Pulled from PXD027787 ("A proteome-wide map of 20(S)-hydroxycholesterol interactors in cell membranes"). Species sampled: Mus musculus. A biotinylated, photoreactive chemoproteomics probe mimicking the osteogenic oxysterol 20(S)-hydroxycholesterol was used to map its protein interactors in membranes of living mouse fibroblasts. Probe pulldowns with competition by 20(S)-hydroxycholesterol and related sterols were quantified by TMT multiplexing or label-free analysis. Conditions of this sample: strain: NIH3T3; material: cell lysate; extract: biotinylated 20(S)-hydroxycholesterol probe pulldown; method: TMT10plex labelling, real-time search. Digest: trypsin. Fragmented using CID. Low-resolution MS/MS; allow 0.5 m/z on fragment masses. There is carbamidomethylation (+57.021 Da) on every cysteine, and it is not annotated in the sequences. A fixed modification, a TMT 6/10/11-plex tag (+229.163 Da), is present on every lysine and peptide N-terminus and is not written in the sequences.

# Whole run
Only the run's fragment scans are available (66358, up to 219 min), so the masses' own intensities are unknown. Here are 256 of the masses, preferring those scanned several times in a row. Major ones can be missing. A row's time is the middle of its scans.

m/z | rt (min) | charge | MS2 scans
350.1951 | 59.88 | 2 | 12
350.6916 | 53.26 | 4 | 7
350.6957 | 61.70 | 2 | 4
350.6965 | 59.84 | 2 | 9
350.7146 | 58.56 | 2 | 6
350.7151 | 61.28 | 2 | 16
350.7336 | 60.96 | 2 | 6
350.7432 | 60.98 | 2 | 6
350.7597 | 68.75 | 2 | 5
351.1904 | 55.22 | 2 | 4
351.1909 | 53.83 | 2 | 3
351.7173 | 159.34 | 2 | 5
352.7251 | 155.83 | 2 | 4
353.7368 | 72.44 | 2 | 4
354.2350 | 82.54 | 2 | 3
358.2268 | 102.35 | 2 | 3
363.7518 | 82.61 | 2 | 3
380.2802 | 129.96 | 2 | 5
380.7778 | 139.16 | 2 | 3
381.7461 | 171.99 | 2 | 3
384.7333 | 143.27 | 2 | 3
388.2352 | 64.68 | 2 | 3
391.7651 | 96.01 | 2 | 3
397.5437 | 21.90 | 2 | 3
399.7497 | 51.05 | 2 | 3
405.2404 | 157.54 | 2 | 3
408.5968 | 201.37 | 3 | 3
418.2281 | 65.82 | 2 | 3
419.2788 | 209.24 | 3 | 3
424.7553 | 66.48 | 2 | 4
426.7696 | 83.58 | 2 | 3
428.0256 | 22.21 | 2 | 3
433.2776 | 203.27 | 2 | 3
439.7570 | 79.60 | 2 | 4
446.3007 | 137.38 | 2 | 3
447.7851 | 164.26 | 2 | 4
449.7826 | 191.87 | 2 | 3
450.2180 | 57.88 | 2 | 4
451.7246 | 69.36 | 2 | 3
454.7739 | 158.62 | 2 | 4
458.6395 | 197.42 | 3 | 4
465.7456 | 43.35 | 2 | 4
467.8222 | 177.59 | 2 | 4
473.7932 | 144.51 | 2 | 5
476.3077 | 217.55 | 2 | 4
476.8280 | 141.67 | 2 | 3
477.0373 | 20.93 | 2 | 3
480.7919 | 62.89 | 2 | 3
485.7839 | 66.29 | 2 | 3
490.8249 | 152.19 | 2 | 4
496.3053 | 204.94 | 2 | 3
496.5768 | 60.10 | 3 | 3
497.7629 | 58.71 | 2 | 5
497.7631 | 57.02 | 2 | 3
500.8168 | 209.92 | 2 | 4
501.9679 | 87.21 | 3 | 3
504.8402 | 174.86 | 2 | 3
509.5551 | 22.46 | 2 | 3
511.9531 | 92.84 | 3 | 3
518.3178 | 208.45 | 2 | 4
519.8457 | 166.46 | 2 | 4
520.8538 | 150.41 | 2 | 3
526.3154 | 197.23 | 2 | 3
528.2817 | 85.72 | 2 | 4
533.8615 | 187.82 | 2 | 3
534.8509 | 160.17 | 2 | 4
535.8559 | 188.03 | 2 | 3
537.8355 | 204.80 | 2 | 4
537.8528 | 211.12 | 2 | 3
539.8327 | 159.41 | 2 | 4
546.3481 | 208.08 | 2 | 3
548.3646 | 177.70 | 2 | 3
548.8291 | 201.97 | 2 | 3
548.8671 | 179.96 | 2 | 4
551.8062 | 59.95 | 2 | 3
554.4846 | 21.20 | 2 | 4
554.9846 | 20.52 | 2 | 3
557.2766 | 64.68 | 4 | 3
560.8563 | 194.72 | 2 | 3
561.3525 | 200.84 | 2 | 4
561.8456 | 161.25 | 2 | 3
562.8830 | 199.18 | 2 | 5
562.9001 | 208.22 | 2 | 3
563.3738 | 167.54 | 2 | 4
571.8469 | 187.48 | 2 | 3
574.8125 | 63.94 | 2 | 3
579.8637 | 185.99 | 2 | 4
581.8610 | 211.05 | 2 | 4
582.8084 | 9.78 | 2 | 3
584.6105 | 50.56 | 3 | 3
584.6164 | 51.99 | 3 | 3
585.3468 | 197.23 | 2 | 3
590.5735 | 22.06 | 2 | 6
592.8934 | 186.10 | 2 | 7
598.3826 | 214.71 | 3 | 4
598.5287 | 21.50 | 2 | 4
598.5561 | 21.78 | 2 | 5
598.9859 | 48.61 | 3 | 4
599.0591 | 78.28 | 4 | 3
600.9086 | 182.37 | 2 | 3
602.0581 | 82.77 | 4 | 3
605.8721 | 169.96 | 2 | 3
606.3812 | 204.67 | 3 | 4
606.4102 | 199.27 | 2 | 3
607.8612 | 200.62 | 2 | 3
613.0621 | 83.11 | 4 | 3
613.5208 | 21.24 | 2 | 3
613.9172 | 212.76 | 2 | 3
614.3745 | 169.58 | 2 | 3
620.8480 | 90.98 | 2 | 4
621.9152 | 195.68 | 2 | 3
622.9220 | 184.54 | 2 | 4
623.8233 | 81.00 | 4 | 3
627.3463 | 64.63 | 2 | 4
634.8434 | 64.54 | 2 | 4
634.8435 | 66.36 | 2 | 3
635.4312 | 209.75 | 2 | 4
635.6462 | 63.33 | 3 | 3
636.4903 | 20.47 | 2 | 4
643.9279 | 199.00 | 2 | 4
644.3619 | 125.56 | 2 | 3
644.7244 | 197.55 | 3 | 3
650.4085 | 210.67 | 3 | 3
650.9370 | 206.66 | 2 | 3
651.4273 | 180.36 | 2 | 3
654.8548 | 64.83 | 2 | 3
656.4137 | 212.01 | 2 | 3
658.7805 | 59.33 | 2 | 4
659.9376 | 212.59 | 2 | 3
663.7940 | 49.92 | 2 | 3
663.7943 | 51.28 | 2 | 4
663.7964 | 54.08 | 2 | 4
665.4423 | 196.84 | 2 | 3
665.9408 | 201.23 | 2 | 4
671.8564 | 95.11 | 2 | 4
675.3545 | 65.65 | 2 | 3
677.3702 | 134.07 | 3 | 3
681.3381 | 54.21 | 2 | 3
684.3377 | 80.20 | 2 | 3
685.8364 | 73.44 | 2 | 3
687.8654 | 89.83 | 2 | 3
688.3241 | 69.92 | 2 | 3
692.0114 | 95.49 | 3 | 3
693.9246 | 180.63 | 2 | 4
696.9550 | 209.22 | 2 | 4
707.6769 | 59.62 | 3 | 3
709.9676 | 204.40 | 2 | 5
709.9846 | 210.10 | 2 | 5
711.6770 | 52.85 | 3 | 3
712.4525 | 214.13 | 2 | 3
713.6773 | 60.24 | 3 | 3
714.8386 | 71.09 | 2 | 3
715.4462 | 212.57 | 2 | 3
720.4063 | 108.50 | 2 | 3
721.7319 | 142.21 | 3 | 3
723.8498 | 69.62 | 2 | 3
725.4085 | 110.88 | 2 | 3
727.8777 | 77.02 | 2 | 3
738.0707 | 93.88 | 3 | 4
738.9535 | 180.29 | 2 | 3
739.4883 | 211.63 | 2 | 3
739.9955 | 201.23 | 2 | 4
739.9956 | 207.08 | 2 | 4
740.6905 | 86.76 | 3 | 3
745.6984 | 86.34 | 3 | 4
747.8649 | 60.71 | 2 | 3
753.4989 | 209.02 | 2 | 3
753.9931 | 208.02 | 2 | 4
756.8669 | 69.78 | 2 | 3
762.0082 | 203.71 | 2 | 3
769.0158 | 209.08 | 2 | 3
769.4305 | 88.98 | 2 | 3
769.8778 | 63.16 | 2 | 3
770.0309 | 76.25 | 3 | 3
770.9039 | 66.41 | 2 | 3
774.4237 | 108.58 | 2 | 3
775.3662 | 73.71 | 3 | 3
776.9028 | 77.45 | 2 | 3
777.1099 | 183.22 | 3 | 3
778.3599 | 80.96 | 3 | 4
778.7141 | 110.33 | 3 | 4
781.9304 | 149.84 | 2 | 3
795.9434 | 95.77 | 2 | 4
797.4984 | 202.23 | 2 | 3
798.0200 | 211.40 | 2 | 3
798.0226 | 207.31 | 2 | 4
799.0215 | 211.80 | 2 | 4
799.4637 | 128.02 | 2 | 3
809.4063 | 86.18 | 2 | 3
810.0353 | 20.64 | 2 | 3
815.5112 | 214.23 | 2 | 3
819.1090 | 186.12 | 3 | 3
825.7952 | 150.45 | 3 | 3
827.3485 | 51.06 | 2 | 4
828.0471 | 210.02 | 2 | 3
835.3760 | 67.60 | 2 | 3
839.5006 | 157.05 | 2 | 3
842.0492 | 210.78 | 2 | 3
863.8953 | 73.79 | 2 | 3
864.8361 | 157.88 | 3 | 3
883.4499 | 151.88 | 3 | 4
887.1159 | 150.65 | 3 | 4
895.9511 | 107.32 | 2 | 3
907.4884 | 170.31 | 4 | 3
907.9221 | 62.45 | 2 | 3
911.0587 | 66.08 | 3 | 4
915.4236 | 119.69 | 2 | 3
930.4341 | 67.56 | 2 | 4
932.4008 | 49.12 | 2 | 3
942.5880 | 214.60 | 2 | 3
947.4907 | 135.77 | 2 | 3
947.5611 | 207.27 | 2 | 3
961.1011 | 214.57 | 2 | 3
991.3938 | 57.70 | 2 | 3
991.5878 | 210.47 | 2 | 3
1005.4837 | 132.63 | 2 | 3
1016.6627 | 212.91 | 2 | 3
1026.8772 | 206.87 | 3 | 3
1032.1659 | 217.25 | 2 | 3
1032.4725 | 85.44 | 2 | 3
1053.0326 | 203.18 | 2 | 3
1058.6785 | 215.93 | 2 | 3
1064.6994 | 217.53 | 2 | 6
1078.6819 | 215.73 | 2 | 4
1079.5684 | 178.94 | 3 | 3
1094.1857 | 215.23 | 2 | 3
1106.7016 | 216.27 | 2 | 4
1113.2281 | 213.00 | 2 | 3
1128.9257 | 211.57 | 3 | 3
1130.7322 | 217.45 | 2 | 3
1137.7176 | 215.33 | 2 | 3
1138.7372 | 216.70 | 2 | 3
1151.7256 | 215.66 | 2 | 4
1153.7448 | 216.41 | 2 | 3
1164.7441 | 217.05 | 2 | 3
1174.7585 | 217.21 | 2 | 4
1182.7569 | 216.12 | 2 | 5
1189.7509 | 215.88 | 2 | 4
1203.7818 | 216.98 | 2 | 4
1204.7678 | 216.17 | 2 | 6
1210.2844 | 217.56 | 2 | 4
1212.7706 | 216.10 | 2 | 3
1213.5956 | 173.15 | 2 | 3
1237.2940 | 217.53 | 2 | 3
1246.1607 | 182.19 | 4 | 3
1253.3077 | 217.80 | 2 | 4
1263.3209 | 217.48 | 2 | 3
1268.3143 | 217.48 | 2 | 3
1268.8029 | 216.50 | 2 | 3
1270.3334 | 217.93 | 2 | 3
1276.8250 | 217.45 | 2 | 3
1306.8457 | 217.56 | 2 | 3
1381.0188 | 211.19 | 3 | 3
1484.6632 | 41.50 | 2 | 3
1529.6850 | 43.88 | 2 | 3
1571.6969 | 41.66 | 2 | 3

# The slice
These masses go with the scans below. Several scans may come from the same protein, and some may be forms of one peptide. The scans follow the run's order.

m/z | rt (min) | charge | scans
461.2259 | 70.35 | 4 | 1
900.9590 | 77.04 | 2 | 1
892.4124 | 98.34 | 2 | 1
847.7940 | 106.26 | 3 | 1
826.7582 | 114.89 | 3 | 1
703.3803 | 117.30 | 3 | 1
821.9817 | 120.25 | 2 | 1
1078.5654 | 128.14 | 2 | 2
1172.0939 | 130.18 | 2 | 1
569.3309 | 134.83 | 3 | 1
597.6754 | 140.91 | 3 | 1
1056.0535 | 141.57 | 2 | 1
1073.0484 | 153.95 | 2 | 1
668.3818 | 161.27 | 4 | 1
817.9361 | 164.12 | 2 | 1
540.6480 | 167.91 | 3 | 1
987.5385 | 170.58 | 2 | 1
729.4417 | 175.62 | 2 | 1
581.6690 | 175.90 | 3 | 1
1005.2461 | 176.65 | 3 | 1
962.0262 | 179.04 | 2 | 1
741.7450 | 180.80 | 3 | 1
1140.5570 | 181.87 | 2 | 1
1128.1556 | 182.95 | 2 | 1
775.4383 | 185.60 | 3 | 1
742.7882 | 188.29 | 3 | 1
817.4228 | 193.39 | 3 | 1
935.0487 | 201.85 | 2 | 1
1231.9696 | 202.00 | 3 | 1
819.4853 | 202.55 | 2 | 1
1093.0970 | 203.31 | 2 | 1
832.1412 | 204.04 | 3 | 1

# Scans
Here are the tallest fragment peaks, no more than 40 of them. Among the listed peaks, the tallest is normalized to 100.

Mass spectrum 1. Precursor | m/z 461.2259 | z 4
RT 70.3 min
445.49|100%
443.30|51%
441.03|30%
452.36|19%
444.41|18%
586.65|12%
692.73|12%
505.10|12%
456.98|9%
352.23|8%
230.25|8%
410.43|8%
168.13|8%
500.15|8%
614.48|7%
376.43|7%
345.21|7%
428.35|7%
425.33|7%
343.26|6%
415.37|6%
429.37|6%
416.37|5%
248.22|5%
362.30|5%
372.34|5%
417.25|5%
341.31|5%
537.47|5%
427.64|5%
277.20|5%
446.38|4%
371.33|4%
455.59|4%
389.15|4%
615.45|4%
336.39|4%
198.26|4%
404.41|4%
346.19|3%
Explained peaks: y3(2+) (230.25); b1 (345.21); b6(2+) (441.03); precursor-H2O(4+) (456.98); b7(2+) (505.10); b8(2+) (586.65); b4 (614.48); b4 iso1 (615.45); b10(2+) (692.73)
Best match: DVLGHEQYPDHM(ox)R
Assignment confidence: confident, 99%
Source protein: Transmembrane glycoprotein NMB (Gpnmb, Q99P91)

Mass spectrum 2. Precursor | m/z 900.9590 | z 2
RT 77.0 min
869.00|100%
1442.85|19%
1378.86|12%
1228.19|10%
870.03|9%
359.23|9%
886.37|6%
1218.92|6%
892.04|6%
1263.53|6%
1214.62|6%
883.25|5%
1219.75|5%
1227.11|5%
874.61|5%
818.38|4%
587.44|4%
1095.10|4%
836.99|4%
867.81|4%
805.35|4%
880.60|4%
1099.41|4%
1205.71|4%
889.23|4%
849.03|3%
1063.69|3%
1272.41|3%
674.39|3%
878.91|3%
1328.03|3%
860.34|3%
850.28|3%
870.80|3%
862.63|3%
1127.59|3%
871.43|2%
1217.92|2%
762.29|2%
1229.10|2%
Explained peaks: y3 (359.23); b5 (674.39); precursor-H2O(2+) (892.04); y10 (1127.59); b12 (1442.85)
Best match: GTQASPM(ox)QPALDPSR
Assignment confidence: fairly confident, 90%
Source protein: Sphingosine 1-phosphate receptor 3 (S1pr3, Q9Z0U9)

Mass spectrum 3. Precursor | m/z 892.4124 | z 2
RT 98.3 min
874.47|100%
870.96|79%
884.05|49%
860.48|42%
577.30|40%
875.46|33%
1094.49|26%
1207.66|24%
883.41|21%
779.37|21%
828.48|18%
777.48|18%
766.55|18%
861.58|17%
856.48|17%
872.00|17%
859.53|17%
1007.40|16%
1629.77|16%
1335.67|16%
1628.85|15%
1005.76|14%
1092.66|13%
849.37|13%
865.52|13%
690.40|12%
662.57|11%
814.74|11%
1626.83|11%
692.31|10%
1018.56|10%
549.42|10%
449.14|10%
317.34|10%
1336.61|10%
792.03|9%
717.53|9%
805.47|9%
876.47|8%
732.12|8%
Explained peaks: b1 (317.34); y3 (449.14); a3 (549.42); b3 (577.30); b4 (690.40); y5 (692.31); b5 (777.48); y6 (779.37); b6-H2O (874.47); b6-H2O iso1 (875.46); precursor-H2O(2+) (883.41); y8 (1007.40); b8 (1092.66); y9 (1094.49); y10 (1207.66); b10 (1335.67); y11 (1336.61)
Best match: SMELSDISNENCR
Assignment confidence: confident, 99%
Source protein: Transmembrane glycoprotein NMB (Gpnmb, Q99P91)

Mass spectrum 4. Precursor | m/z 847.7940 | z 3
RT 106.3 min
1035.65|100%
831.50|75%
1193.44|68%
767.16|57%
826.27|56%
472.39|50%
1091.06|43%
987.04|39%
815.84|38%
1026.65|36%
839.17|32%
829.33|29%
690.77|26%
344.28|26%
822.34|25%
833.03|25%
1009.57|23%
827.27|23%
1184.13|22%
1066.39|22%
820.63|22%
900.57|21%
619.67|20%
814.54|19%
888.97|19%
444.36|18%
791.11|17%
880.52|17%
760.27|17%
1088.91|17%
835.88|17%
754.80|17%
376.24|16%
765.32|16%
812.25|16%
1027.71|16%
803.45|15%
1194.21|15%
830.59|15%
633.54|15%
Explained peaks: b1 (344.28); y1 (376.24); a2 (444.36); b2 (472.39); y18(3+) (690.77); b5 (765.32); y13(2+) (767.16); b15-H2O(2+) (826.27); y14(2+) (831.50); b6 (880.52); y15(2+) (888.97); y17(2+) (987.04); b7 (1009.57); y18(2+) (1035.65); y7 (1088.91)
Best match: NQPPVDEGATGASQSLLDRK
Assignment confidence: confident, 99%
Source protein: Syndecan-1 (Sdc1, P18828)

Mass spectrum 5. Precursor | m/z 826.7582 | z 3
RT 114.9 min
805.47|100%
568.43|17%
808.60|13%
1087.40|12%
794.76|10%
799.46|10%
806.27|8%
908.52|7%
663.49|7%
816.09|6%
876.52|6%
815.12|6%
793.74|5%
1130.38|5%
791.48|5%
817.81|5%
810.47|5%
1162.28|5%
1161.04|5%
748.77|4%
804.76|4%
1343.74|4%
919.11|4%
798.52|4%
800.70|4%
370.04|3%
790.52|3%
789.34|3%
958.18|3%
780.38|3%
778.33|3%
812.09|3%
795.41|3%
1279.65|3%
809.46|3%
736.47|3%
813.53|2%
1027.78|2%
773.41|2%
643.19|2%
Explained peaks: y6(2+) (568.43); y5 (778.33); y10(2+) (813.53); b12(2+) (908.52); b13(2+) (958.18); b10 (1343.74)
Best match: M(ox)GCGMAEFVDKDVTSK
Assignment confidence: tentative, 55%
Also possible: MGCGM(ox)AEFVDKDVTSK (doubtful, 35%)
Source protein: Squalene synthase (Fdft1, P53798)

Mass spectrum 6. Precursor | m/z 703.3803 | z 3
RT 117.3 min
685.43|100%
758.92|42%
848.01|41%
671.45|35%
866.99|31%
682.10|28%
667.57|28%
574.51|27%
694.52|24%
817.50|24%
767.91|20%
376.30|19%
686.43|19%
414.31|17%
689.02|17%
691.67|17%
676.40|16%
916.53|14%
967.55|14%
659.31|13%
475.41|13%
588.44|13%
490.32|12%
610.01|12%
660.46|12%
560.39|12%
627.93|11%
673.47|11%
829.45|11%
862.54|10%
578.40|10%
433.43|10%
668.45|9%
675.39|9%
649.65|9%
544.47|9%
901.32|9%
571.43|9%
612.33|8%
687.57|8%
Explained peaks: y4 or b2 (414.31); b12-H2O(2+) (758.92); b12(2+) (767.91); y15(2+) or b13(2+) (848.01); b6 (916.53); b16(2+) (967.55)
Best match: LAEFIIGM(ox)MGILCAPAR
Assignment confidence: tentative, 50%
Also possible: LAEFIIGMM(ox)GILCAPAR (doubtful, 35%)
Source protein: T-complex protein 11-like protein 1 (Tcp11l1, Q8BTG3)

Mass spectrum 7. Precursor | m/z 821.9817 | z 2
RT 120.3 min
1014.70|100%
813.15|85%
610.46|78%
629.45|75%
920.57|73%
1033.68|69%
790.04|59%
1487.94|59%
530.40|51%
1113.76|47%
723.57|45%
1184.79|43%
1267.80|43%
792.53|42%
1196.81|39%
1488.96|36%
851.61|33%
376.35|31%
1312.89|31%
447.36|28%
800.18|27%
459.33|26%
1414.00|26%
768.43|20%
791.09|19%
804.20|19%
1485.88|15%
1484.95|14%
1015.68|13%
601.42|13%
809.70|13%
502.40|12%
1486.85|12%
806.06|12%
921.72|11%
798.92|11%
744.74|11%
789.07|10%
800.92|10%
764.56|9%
Explained peaks: y1 (376.35); y2 (447.36); b2 (459.33); a3 (502.40); b3 (530.40); a4 (601.42); y3 (610.46); b4 (629.45); y4 (723.57); a5 (764.56); b5 (792.53); precursor-H2O(2+) (813.15); y5 (851.61); b6 (920.57); b6 iso1 (921.72); y6 (1014.70); b7 (1033.68); y7 (1113.76); y8 (1184.79); b8 (1196.81); b9 (1267.80); y9 (1312.89)
Best match: TQAVYQIYAK
Assignment confidence: confident, 99%
Source protein: Protein C-mannosyl-transferase DPY19L3 (Dpy19l3, Q71B07)

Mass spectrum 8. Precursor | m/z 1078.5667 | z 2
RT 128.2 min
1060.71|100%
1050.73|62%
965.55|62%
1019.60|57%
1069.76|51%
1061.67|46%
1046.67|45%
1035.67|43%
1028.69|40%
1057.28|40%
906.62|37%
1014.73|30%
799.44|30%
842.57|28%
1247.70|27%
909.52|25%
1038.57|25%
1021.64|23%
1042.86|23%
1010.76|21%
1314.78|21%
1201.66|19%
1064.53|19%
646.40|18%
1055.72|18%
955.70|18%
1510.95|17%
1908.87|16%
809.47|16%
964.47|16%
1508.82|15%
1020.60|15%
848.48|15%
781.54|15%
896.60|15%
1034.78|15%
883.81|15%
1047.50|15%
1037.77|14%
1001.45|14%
Explained peaks: b7 (842.57); b8 (955.70); y7-NH3 (1021.64); y7 (1038.57); precursor-H2O(2+) (1069.76); y8 (1201.66); y9 (1314.78)
Best match: AALNGADIYAGCCTLK
Assignment confidence: tentative, 60%
Also possible: something unlisted (tentative, 40%)
Source protein: Heterogeneous nuclear ribonucleoprotein L-like (Hnrnpll, Q921F4), if the peptide is right

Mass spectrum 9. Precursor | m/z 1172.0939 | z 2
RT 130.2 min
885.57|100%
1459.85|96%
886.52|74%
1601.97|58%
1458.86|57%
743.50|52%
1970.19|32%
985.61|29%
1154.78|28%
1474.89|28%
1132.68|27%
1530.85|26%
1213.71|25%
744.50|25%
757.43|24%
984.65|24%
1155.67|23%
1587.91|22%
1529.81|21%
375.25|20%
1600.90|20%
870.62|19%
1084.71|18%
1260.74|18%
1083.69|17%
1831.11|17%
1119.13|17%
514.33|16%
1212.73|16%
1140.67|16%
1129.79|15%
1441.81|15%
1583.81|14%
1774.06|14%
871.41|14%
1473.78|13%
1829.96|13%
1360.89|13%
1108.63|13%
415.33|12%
Explained peaks: y3 (375.25); b2 (415.33); b3 (514.33); y7 (743.50); y7 iso1 (744.50); b6 (757.43); b7 (870.62); y9 (885.57); b8 (984.65); b9 (1083.69); b10 (1212.73); y12 (1260.74); b12-NH3 (1441.81); b12 (1458.86); y14 (1473.78); b13 (1529.81); b14-NH3 (1583.81); b14 (1600.90); y18 (1829.96); y18 iso1 (1831.11)
Best match: GQVGGEINVEMDAAPGVDLSR
Assignment confidence: confident, 99%
Source protein: Keratin, type I cytoskeletal 17 (Krt17, Q9QWL7) (or a close relative), a common contaminant

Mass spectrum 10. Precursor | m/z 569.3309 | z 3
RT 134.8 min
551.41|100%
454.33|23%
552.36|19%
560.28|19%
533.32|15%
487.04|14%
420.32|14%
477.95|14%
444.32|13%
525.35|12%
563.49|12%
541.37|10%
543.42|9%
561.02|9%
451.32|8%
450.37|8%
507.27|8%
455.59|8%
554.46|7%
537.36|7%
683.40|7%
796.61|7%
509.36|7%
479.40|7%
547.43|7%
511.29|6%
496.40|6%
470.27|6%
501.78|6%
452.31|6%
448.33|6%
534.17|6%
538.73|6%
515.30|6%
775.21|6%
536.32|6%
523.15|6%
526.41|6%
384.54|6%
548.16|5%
Explained peaks: b6(2+) (420.32); b3 (543.42); y4 (554.46); precursor-H2O(3+) (563.49); y5 (683.40); y6 (796.61)
Best match: SILPQAALEEIHR
Assignment confidence: fairly confident, 90%
Source protein: Short-chain dehydrogenase/reductase 3 (Dhrs3, O88876)

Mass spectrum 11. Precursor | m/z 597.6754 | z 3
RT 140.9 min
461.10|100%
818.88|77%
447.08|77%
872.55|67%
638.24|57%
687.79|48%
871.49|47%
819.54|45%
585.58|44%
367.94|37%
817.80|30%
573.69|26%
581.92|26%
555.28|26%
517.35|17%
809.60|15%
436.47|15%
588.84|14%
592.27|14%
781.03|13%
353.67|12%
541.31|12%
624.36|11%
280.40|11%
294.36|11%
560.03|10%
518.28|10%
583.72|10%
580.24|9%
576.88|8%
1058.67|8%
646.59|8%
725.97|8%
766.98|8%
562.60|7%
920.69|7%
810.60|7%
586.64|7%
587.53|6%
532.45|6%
Explained peaks: b1(2+) (294.36); b2(2+) (367.94); y7(2+) (436.47); b3(2+) (461.10); y4 (517.35); b5(2+) (573.69); b6(2+) (638.24); b7(2+) (687.79); y7 (871.49); b3 (920.69)
Best match: KFWPQEVWGR
Assignment confidence: confident, 99%
Source protein: Squalene synthase (Fdft1, P53798)

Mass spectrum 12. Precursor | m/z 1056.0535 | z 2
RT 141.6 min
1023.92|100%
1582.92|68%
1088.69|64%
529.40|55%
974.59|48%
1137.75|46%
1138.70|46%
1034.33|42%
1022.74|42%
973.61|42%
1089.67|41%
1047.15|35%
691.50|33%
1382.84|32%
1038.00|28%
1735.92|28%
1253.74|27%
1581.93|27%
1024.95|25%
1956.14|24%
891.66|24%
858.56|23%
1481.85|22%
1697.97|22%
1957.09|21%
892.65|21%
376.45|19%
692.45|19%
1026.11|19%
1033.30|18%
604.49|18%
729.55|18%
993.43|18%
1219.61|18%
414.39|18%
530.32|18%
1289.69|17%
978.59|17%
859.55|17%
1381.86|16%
Explained peaks: y1 (376.45); b2 (414.39); b3 (529.40); b3 iso1 (530.32); y3 (604.49); y4 (691.50); y4 iso1 (692.45); b5 (729.55); b6 (858.56); y6 (891.66); b7 (973.61); y7 (1022.74); b8 (1088.69); b8 iso1 (1089.67); y8 (1137.75); b9 (1219.61); b10-NH3 (1289.69); y10 (1381.86); y12 (1581.93)
Best match: ALDTVEDDMSISVEK isolated at M+1
Assignment confidence: confident, 99%
Source protein: Squalene synthase (Fdft1, P53798)

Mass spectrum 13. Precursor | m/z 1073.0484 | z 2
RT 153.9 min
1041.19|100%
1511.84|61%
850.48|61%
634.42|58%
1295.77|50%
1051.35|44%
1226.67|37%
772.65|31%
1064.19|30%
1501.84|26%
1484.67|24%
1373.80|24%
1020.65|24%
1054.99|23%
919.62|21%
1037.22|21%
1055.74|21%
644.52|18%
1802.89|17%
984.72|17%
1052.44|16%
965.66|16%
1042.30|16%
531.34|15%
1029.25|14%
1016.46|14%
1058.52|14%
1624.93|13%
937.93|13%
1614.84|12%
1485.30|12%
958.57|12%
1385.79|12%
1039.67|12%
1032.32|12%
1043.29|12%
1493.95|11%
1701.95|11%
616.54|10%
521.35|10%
Explained peaks: y4 (521.35); b3 (531.34); a4 (616.54); y5 (634.42); b4 (644.52); b5 (772.65); y7 (850.48); b6 (919.62); y8 (965.66); b7 (1020.65); precursor-H2O(2+) (1064.19); y10 (1226.67); b9 (1295.77); y11 (1373.80); y12-NH3 (1484.67); y12 (1501.84); b11 (1511.84); y13 (1614.84); b12 (1624.93); y14 (1701.95); y15 (1802.89)
Best match: LTSIQFTCDTDIAQFR
Assignment confidence: confident, 99%
Source protein: GPI ethanolamine phosphate transferase 1 (Pign, Q9R1S3)

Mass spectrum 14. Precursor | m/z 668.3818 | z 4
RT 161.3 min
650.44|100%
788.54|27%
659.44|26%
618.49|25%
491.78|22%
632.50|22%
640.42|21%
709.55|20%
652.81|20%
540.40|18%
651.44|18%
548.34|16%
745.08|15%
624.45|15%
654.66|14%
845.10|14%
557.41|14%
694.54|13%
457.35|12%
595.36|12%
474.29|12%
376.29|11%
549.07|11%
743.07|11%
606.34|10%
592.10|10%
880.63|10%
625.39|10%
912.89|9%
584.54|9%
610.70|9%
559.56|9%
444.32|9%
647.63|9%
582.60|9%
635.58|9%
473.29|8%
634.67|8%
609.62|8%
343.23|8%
Explained peaks: y1 (376.29); b2 (444.32); a3 or y2-H2O (473.29); y2-NH3 or y4(2+) (474.29); b7(2+) (491.78); b8(2+) (548.34); b9(2+) (592.10); b10-H2O(2+) (618.49); y8(2+) (709.55); y9(2+) (745.08); y10(2+) (788.54); y11(2+) (845.10); y12(2+) (880.63)
Best match: VDGHSWALSAIDELKVDK
Assignment confidence: confident, 99%
Source protein: Nuclear pore complex protein Nup155 (Nup155, Q99P88)

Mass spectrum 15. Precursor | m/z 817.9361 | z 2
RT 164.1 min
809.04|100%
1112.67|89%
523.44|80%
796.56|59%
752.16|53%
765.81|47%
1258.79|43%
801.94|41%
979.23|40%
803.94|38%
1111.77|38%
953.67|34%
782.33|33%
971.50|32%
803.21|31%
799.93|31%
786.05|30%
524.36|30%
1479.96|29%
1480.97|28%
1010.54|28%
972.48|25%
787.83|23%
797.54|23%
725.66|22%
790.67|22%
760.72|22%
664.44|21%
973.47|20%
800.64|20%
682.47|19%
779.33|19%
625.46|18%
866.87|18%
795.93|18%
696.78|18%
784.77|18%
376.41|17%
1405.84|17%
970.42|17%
Explained peaks: y1 (376.41); y2 (523.44); b3 (625.46); b4-H2O (664.44); b4 (682.47); y4 (725.66); b5 (779.33); precursor-H2O(2+) (809.04); y6 (953.67); y7 (1010.54); y8 (1111.77); b8 (1112.67); y9 (1258.79)
Best match: FFTGPMSDFK
Assignment confidence: confident, 99%
Source protein: Mineralization regulator ANKH (Ankh, Q9JHZ2)

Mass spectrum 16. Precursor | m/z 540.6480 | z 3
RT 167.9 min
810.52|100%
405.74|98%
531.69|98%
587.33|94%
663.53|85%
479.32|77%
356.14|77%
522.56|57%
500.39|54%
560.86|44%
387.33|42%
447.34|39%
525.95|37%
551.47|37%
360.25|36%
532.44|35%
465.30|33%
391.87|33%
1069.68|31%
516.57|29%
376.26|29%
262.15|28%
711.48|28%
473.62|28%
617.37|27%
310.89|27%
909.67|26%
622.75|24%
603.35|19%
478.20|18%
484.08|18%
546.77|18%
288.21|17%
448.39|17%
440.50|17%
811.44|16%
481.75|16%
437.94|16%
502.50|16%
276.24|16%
Explained peaks: b3(2+) (276.24); y2 (288.21); y3 (387.33); y6(2+) or b5(2+) (405.74); b6(2+) (479.32); y4 (500.39); b3 (551.47); b7(2+) (560.86); b8(2+) (617.37); y5 (663.53); b4 (711.48); y6 or b5 (810.52); y7 (909.67); y8 (1069.68)
Best match: HAICVFYLVLR
Assignment confidence: confident, 99%
Source protein: Squalene synthase (Fdft1, P53798)

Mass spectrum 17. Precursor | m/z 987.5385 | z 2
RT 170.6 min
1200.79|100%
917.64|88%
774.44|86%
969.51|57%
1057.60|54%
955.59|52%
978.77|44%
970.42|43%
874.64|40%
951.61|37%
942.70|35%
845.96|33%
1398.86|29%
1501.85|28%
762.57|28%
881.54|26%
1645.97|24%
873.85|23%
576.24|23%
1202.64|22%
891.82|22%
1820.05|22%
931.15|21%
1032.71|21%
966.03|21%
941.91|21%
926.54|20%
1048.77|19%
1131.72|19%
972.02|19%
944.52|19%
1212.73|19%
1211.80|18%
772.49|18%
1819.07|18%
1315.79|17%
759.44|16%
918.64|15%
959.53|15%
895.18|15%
Explained peaks: b3 (576.24); b5 (772.49); y8 (917.64); y8 iso1 (918.64); b7 (942.70); precursor-H2O(2+) (978.77); y9 (1032.71); b8 (1057.60); y10 (1131.72); y11 (1202.64); y13 (1398.86); y15 (1645.97)
Best match: VCSPVAVDGLCLLSVR
Assignment confidence: fairly confident, 90%
Source protein: Transmembrane glycoprotein NMB (Gpnmb, Q99P91)

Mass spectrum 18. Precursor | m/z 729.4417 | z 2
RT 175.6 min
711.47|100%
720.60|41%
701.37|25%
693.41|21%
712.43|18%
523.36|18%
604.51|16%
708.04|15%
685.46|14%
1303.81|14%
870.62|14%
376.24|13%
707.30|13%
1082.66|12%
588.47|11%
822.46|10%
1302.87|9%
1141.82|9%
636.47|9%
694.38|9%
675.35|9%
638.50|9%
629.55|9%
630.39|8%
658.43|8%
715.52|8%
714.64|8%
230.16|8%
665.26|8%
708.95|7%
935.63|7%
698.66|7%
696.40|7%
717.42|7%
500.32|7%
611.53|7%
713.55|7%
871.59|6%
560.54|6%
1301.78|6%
Explained peaks: y1 (376.24); y2 (523.36); a4 (560.54); b4 (588.47); y3 (636.47); b5-H2O (717.42); precursor-H2O(2+) (720.60); b6 (822.46); y5 (870.62); y5 iso1 (871.59); b7 (935.63); b8 (1082.66); y8 (1141.82)
Best match: STGIFSIFK
Assignment confidence: confident, 99%
Source protein: Maestro heat-like repeat-containing protein family member 1 (Mroh1, E0CZ22)

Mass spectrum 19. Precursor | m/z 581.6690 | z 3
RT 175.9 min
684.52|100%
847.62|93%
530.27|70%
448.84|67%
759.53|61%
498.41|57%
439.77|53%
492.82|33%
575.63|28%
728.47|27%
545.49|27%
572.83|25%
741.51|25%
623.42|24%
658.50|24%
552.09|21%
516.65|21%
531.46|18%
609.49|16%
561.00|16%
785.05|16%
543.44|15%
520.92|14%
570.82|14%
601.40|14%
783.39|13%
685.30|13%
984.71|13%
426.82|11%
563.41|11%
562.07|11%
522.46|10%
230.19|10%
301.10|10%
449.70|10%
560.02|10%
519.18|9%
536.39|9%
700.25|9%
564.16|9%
Explained peaks: b6-H2O(2+) (439.77); b6(2+) (448.84); y7(2+) (492.82); y4 (498.41); b7(2+) (530.27); y8(2+) (543.44); b3 (545.49); b8(2+) (623.42); b4 (658.50); y5 (684.52); b10(2+) (728.47); b5-H2O (741.51); b5 (759.53); b11(2+) (785.05); y6 (847.62); y7 (984.71)
Best match: FPALTHYWPLIR
Assignment confidence: confident, 99%
Source protein: Mineralization regulator ANKH (Ankh, Q9JHZ2)

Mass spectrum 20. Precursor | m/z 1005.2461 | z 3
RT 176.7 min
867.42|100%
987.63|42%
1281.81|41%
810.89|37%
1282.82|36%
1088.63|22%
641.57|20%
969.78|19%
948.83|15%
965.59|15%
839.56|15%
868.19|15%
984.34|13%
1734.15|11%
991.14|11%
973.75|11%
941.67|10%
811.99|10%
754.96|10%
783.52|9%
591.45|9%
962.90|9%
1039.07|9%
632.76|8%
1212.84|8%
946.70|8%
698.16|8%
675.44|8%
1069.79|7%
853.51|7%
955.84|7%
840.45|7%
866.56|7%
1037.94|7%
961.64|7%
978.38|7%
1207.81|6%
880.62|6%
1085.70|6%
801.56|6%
Explained peaks: y3 (591.45); y9(2+) (641.57); y10(2+) (698.16); b3-H2O (783.52); b3 (801.56); b10(2+) (810.89); y5 (839.56); y5 iso1 (840.45); b11(2+) (867.42); b14(2+) (1039.07); y7 (1085.70); b15(2+) (1088.63); y9 (1281.81); y9 iso1 (1282.82)
Best match: VKDVYVITDQIPVFVTM(ox)SQK
Assignment confidence: fairly confident, 90%
Source protein: Transmembrane glycoprotein NMB (Gpnmb, Q99P91)

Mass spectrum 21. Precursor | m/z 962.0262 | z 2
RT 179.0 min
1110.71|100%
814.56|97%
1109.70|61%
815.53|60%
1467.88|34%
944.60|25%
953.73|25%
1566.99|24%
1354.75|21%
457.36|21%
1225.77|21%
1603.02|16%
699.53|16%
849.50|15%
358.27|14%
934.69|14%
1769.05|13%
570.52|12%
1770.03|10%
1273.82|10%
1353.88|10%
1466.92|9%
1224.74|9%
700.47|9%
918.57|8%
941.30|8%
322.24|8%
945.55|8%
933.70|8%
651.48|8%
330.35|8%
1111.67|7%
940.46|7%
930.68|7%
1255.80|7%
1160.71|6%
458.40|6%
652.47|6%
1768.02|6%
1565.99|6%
Explained peaks: y2 (322.24); a1 (330.35); b1 (358.27); b2 (457.36); b2 iso1 (458.40); b3 (570.52); y5 (651.48); b4 (699.53); b4 iso1 (700.47); b5 (814.56); b5 iso1 (815.53); a6 (933.70); b6-NH3 (944.60); y9 (1109.70); y10 (1224.74); b9-NH3 (1255.80); y11 (1353.88); y12 (1466.92); y13 (1565.99)
Best match: QVLEDFPTISLEFR
Assignment confidence: confident, 99%
Source protein: Squalene synthase (Fdft1, P53798)

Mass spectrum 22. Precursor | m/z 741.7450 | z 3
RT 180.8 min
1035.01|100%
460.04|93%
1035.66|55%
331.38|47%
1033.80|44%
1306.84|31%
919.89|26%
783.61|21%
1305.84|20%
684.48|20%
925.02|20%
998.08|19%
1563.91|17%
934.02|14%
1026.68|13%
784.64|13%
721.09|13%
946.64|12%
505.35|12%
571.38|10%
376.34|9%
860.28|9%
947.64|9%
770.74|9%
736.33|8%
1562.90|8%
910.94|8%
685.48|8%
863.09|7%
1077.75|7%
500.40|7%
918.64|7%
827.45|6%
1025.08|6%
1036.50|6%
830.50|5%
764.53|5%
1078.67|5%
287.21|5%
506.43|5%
Explained peaks: b1 (287.21); y3(2+) (331.38); y1 (376.34); y6(2+) (460.04); b3 (500.40); y2 (505.35); y2 iso1 (506.43); b4 (571.38); b5 (684.48); b5 iso1 (685.48); y10(2+) (721.09); y11(2+) (770.74); b6 (783.61); b6 iso1 (784.64); y12(2+) (827.45); y5-NH3 (830.50); b14(2+) (860.28); y14(2+) (919.89); b7 (946.64); b7 iso1 (947.64); y7 (1033.80); b8 (1077.75); b8 iso1 (1078.67); b10 (1305.84); b13 (1562.90)
Best match: GVNAIVYMIDAADREK
Assignment confidence: confident, 99%
Source protein: ADP-ribosylation factor-like protein 8B (Arl8b, Q9CQW2)

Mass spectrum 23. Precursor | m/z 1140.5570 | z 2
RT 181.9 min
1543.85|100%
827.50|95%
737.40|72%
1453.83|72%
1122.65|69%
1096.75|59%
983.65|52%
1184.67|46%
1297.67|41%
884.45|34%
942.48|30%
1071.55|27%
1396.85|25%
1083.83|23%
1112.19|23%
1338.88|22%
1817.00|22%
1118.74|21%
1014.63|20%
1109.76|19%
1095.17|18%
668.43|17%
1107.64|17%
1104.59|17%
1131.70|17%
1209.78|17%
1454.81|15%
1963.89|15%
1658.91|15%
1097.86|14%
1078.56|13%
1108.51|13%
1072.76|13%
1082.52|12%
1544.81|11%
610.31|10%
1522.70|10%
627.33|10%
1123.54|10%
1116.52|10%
Explained peaks: y4-NH3 (610.31); y4 (627.33); b5 (737.40); y6 (827.50); b6 (884.45); y7 (942.48); b7 (983.65); y8 (1071.55); b8 (1096.75); b8 iso1 (1097.86); precursor-H2O(2+) (1131.70); y9 (1184.67); b9 (1209.78); y10 (1297.67); b10 (1338.88); y11 (1396.85); b11 (1453.83); b11 iso1 (1454.81); y12 (1543.85); y12 iso1 (1544.81); y13 (1658.91); y15 (1817.00); y16 (1963.89)
Best match: SFGTDFVILEDSICYER
Assignment confidence: confident, 99%
Source protein: Protein C-mannosyl-transferase DPY19L3 (Dpy19l3, Q71B07)

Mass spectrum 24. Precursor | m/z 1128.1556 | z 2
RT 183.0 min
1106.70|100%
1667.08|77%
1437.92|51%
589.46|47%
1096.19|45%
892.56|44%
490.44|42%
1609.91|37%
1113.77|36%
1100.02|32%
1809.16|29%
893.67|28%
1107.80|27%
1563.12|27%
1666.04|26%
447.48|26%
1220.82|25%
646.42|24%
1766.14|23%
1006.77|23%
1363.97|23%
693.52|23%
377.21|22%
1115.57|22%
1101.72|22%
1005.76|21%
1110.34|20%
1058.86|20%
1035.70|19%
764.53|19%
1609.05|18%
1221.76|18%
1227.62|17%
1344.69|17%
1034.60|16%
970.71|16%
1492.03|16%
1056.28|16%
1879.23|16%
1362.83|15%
Explained peaks: b1 (377.21); y2 (447.48); b2 (490.44); b3 (589.46); b4 (646.42); y4 (693.52); y5 (764.53); y7 (892.56); y7 iso1 (893.67); y8 (1005.76); a7 (1006.77); b7 (1034.60); y9 (1106.70); y9 iso1 (1107.80); y10 (1220.82); y10 iso1 (1221.76); b10 (1362.83); y13 (1609.05); y14 (1666.04); b16 (1879.23)
Best match: FLVGPYQNTIGAAFVAK isolated at M+1
Assignment confidence: confident, 98%
Source protein: Ras-related protein Rab-24 (Rab24, P35290)

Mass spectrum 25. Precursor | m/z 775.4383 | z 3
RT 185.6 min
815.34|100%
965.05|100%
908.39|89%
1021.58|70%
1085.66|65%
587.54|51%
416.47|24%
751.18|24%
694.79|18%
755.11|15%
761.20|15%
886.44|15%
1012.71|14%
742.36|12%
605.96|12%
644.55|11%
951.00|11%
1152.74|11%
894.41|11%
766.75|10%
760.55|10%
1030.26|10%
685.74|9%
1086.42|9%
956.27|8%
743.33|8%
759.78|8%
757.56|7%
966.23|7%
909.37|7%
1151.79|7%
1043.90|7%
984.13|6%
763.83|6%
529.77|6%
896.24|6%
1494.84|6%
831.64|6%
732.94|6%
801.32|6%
Explained peaks: b3(2+) (416.47); b5(2+) (529.77); b6(2+) (587.54); b8-H2O(2+) or b8-NH3(2+) (685.74); b8(2+) (694.79); b9-H2O(2+) or b9-NH3(2+) (742.36); b9(2+) (751.18); b10(2+) (815.34); b3 (831.64); b11(2+) (908.39); b13(2+) (1021.58); y9 (1151.79)
Best match: EKDNIDITLQWLIQH
Assignment confidence: confident, 99%
Source protein: ADP-ribosylation factor-like protein 8B (Arl8b, Q9CQW2) (or a close relative)

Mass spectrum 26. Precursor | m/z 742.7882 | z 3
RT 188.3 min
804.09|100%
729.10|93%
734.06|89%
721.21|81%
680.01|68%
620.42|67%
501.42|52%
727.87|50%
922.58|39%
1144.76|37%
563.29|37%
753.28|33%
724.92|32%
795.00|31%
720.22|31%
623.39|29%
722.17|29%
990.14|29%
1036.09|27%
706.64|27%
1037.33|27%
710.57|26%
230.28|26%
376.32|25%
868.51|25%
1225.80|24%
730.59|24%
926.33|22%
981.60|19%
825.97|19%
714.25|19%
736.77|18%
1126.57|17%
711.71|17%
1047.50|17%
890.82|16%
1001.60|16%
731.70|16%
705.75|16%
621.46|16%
Explained peaks: y1 (376.32); b5(2+) (501.42); y3 (620.42); y3 iso1 (621.46); b7(2+) (623.39); b8(2+) (680.01); y10(2+) (720.22); precursor-H2O(3+) (736.77); b9(2+) (753.28); b10-H2O(2+) (795.00); b10(2+) (804.09); y5 (868.51); b12(2+) (926.33); y6 (981.60); b5 (1001.60); y8 (1225.80)
Best match: KEATLPFLFTPFK
Assignment confidence: confident, 99%
Source protein: GPI ethanolamine phosphate transferase 1 (Pign, Q9R1S3)

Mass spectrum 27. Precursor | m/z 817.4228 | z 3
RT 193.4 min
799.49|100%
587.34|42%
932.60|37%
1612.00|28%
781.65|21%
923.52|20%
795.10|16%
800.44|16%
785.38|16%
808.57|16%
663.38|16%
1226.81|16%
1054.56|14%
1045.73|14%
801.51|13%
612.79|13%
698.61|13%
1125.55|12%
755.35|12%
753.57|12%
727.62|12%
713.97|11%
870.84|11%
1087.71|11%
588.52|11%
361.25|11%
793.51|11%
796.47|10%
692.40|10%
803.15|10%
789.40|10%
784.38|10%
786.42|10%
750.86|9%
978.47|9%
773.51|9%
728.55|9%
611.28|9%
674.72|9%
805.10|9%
Explained peaks: y2 (361.25); y4 (587.34); y4 iso1 (588.52); b8(2+) (612.79); b9(2+) (663.38); b11(2+) (793.51); b5-H2O (808.57); b6-NH3 or b13-H2O(2+) (923.52); b13(2+) (932.60); y7 (978.47); b15(2+) or y16-H2O(2+) (1045.73); y16(2+) (1054.56); b7 (1087.71); y8 (1125.55); y9 (1226.81)
Best match: IPLLCNFHTFLYDPEWR
Assignment confidence: confident, 99%
Source protein: Squalene synthase (Fdft1, P53798)

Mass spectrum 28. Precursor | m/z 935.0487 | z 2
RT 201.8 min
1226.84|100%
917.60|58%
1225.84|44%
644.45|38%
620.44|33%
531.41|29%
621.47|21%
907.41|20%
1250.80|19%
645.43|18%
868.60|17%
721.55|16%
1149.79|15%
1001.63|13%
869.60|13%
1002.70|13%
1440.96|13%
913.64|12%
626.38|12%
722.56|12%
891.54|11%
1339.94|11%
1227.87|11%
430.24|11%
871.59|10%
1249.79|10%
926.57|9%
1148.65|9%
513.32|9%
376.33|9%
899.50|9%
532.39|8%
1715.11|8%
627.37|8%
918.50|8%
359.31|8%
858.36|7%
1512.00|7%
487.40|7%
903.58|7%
Compared with scan 26, the neutral mass is about 357.26 Da lighter. The peaks in common include scan 26's y1, y3, y5 and y8. Shifted by that mass: scan 26's b5 to 644.45 (b4 here).
Explained peaks: y1 (376.33); b2 (430.24); b3-H2O (513.32); b3 (531.41); b3 iso1 (532.39); y3 (620.44); b4-H2O (626.38); b4 (644.45); b4 iso1 (645.43); y4 (721.55); y5 (868.60); b6-NH3 (871.59); b7 (1001.63); b8 (1148.65); y8 (1225.84); b9 (1249.79)
Best match: EATLPFLFTPFK
Assignment confidence: confident, 99%
Source protein: GPI ethanolamine phosphate transferase 1 (Pign, Q9R1S3)

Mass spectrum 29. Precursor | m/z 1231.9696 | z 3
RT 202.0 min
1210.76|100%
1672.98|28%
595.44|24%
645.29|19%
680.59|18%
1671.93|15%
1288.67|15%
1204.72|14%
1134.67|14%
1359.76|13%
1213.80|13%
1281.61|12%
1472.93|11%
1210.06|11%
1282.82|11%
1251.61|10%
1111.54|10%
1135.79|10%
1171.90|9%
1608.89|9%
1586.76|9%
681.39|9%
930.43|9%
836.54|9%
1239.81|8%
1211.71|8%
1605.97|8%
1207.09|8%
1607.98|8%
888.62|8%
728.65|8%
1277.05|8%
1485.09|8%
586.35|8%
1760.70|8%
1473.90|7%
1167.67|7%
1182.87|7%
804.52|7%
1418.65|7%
Explained peaks: b11(2+) (595.44); b13(2+) (680.59); y14(2+) (836.54); b8 (888.62); y19(2+) or y32-NH3(3+) (1111.54); y9 (1134.67); y9 iso1 (1135.79); y20(2+) (1167.67); b23(2+) (1207.09); y10 (1281.61); b12 (1288.67); b13 (1359.76); y11 (1418.65); b14 (1472.93); b14 iso1 (1473.90); y14 (1671.93)
Best match: DLGGSSAATEAVAILTATYPVGHM(ox)PYGWLTEIR isolated at M+1
Assignment confidence: fairly confident, 90%
Source protein: Mineralization regulator ANKH (Ankh, Q9JHZ2)

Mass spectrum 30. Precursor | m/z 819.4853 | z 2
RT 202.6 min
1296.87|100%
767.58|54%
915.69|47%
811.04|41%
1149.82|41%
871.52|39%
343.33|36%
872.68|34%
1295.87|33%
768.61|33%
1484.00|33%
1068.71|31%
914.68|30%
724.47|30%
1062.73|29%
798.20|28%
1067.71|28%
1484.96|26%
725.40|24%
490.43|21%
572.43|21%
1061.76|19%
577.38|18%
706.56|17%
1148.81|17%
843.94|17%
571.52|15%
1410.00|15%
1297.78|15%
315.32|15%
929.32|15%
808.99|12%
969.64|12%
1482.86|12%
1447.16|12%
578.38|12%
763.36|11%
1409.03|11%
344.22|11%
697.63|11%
Explained peaks: a1 (315.32); b1 (343.33); b2 (490.43); y5 (571.52); b3 (577.38); b4-H2O (706.56); b4 (724.47); y7 (767.58); y7 iso1 (768.61); b5 (871.52); y8 (914.68); y9 (1061.76); b7 (1067.71); y10 (1148.81); y11 (1295.87)
Best match: IFSFFPVPVTVR
Assignment confidence: confident, 99%
Source protein: Mineralization regulator ANKH (Ankh, Q9JHZ2)

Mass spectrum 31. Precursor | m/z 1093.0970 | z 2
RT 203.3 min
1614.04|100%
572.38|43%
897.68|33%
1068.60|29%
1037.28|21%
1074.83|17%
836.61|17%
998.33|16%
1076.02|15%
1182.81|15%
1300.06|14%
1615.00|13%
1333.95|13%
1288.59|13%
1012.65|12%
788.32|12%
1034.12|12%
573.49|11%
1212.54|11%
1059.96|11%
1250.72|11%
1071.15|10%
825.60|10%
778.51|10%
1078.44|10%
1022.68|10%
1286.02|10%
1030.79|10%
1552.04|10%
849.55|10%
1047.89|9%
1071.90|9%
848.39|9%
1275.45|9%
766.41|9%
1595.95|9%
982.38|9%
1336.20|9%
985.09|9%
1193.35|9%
Explained peaks: b3 (572.38); b3 iso1 (573.49); y8 (897.68); y9 (1012.65); y11 (1182.81); b10 (1288.59); y15-H2O (1595.95); y15 (1614.04); y15 iso1 (1615.00)
Best match: NLDPCSSAVDALQALLLR
Assignment confidence: fairly confident, 90%
Source protein: Maestro heat-like repeat-containing protein family member 1 (Mroh1, E0CZ22)

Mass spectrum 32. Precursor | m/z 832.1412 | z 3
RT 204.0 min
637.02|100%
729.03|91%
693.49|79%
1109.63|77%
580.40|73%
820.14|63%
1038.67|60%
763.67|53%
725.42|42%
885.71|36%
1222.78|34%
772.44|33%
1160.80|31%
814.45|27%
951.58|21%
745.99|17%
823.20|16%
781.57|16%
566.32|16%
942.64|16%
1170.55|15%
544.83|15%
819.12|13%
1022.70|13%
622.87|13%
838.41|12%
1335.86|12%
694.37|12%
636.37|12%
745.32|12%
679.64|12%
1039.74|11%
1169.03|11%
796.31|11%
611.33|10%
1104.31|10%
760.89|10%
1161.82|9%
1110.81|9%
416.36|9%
Explained peaks: b3(2+) (416.36); b6(2+) (544.83); b7(2+) (580.40); y4 (611.33); b8(2+) (637.02); b9(2+) (693.49); y5 (725.42); b10(2+) (729.03); b11-H2O(2+) (763.67); b11(2+) (772.44); b3-NH3 (814.45); b12-H2O(2+) (820.14); y6 (838.41); b13(2+) (885.71); b14(2+) (942.64); y7 (951.58); b15(2+) (1022.70); y8 (1038.67); y8 iso1 (1039.74); b16(2+) (1104.31); y9 (1109.63); y9 iso1 (1110.81); b17(2+) (1160.80); y10 (1222.78); y11 (1335.86)
Best match: DKEVTGALIASLINCYIR
Assignment confidence: confident, 99%
Source protein: Nuclear pore complex protein Nup155 (Nup155, Q99P88)

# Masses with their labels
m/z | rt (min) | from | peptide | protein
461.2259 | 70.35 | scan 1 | DVLGHEQYPDHM(ox)R | Gpnmb
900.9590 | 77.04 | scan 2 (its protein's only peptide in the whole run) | GTQASPM(ox)QPALDPSR | S1pr3 (rests on one peptide)
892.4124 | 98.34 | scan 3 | SMELSDISNENCR | Gpnmb
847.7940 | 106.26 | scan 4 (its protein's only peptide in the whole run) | NQPPVDEGATGASQSLLDRK | Sdc1 (rests on one peptide)
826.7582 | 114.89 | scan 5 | M(ox)GCGMAEFVDKDVTSK (site uncertain) | Fdft1
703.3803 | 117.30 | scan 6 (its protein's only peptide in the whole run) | LAEFIIGM(ox)MGILCAPAR (site uncertain) | Tcp11l1 (rests on one peptide)
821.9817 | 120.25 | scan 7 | TQAVYQIYAK | Dpy19l3
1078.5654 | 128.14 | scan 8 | AALNGADIYAGCCTLK (uncertain) | Hnrnpll, if the peptide is right
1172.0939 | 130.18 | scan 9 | GQVGGEINVEMDAAPGVDLSR | Krt17 (or a close relative), a contaminant
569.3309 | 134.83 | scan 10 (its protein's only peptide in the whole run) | SILPQAALEEIHR | Dhrs3 (rests on one peptide)
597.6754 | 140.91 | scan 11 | KFWPQEVWGR | Fdft1
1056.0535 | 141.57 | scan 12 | ALDTVEDDMSISVEK isolated at M+1 | Fdft1
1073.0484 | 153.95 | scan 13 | LTSIQFTCDTDIAQFR | Pign
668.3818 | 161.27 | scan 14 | VDGHSWALSAIDELKVDK | Nup155
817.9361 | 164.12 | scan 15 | FFTGPMSDFK | Ankh
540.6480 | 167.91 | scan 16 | HAICVFYLVLR | Fdft1
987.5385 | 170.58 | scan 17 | VCSPVAVDGLCLLSVR | Gpnmb
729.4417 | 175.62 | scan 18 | STGIFSIFK | Mroh1
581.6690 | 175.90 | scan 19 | FPALTHYWPLIR | Ankh
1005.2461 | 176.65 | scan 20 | VKDVYVITDQIPVFVTM(ox)SQK | Gpnmb
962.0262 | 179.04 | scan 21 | QVLEDFPTISLEFR | Fdft1
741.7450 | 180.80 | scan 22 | GVNAIVYMIDAADREK | Arl8b
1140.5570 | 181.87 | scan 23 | SFGTDFVILEDSICYER | Dpy19l3
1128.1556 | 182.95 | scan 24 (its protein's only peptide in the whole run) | FLVGPYQNTIGAAFVAK isolated at M+1 | Rab24 (rests on one peptide)
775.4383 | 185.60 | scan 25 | EKDNIDITLQWLIQH | Arl8b (or a close relative)
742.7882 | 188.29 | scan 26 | KEATLPFLFTPFK | Pign
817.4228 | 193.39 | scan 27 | IPLLCNFHTFLYDPEWR | Fdft1
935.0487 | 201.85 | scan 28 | EATLPFLFTPFK | Pign
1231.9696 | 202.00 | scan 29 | DLGGSSAATEAVAILTATYPVGHM(ox)PYGWLTEIR isolated at M+1 | Ankh
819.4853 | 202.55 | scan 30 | IFSFFPVPVTVR | Ankh
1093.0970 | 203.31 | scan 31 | NLDPCSSAVDALQALLLR | Mroh1
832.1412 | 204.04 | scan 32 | DKEVTGALIASLINCYIR | Nup155

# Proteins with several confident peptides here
- Scans 1, 3, 17 and 20: 4 peptides of Transmembrane glycoprotein NMB (Gpnmb, Q99P91). These scans cover residues 27-39, 226-245, 362-374 and 444-459 of its 574 residues.
- Scans 5, 11, 12, 16, 21 and 27: 6 peptides of Squalene synthase (Fdft1, P53798). These scans cover residues 67-92, 94-110, 120-133, 150-165 and 229-238 of its 416 residues.
- Scans 7 and 23: 2 peptides of Protein C-mannosyl-transferase DPY19L3 (Dpy19l3, Q71B07). These scans cover residues 608-617 and 629-645 of its 716 residues.
- Scans 13, 26 and 28: 3 peptides of GPI ethanolamine phosphate transferase 1 (Pign, Q9R1S3). These scans cover residues 379-391 and 762-777 of its 931 residues.
- Scans 14 and 32: 2 peptides of Nuclear pore complex protein Nup155 (Nup155, Q99P88). These scans cover residues 454-471 and 830-847 of its 1391 residues.
- Scans 15, 19, 29 and 30: 4 peptides of Mineralization regulator ANKH (Ankh, Q9JHZ2). These scans cover residues 4-15, 61-70, 265-297 and 373-384 of its 492 residues.
- Scans 18 and 31: 2 peptides of Maestro heat-like repeat-containing protein family member 1 (Mroh1, E0CZ22). These scans cover residues 717-725 and 1258-1275 of its 1640 residues.
- Scans 22 and 25: 2 peptides of ADP-ribosylation factor-like protein 8B (Arl8b, Q9CQW2). These scans cover residues 88-103 and 166-180 of its 186 residues. 1 of the peptides could also come from a close relative.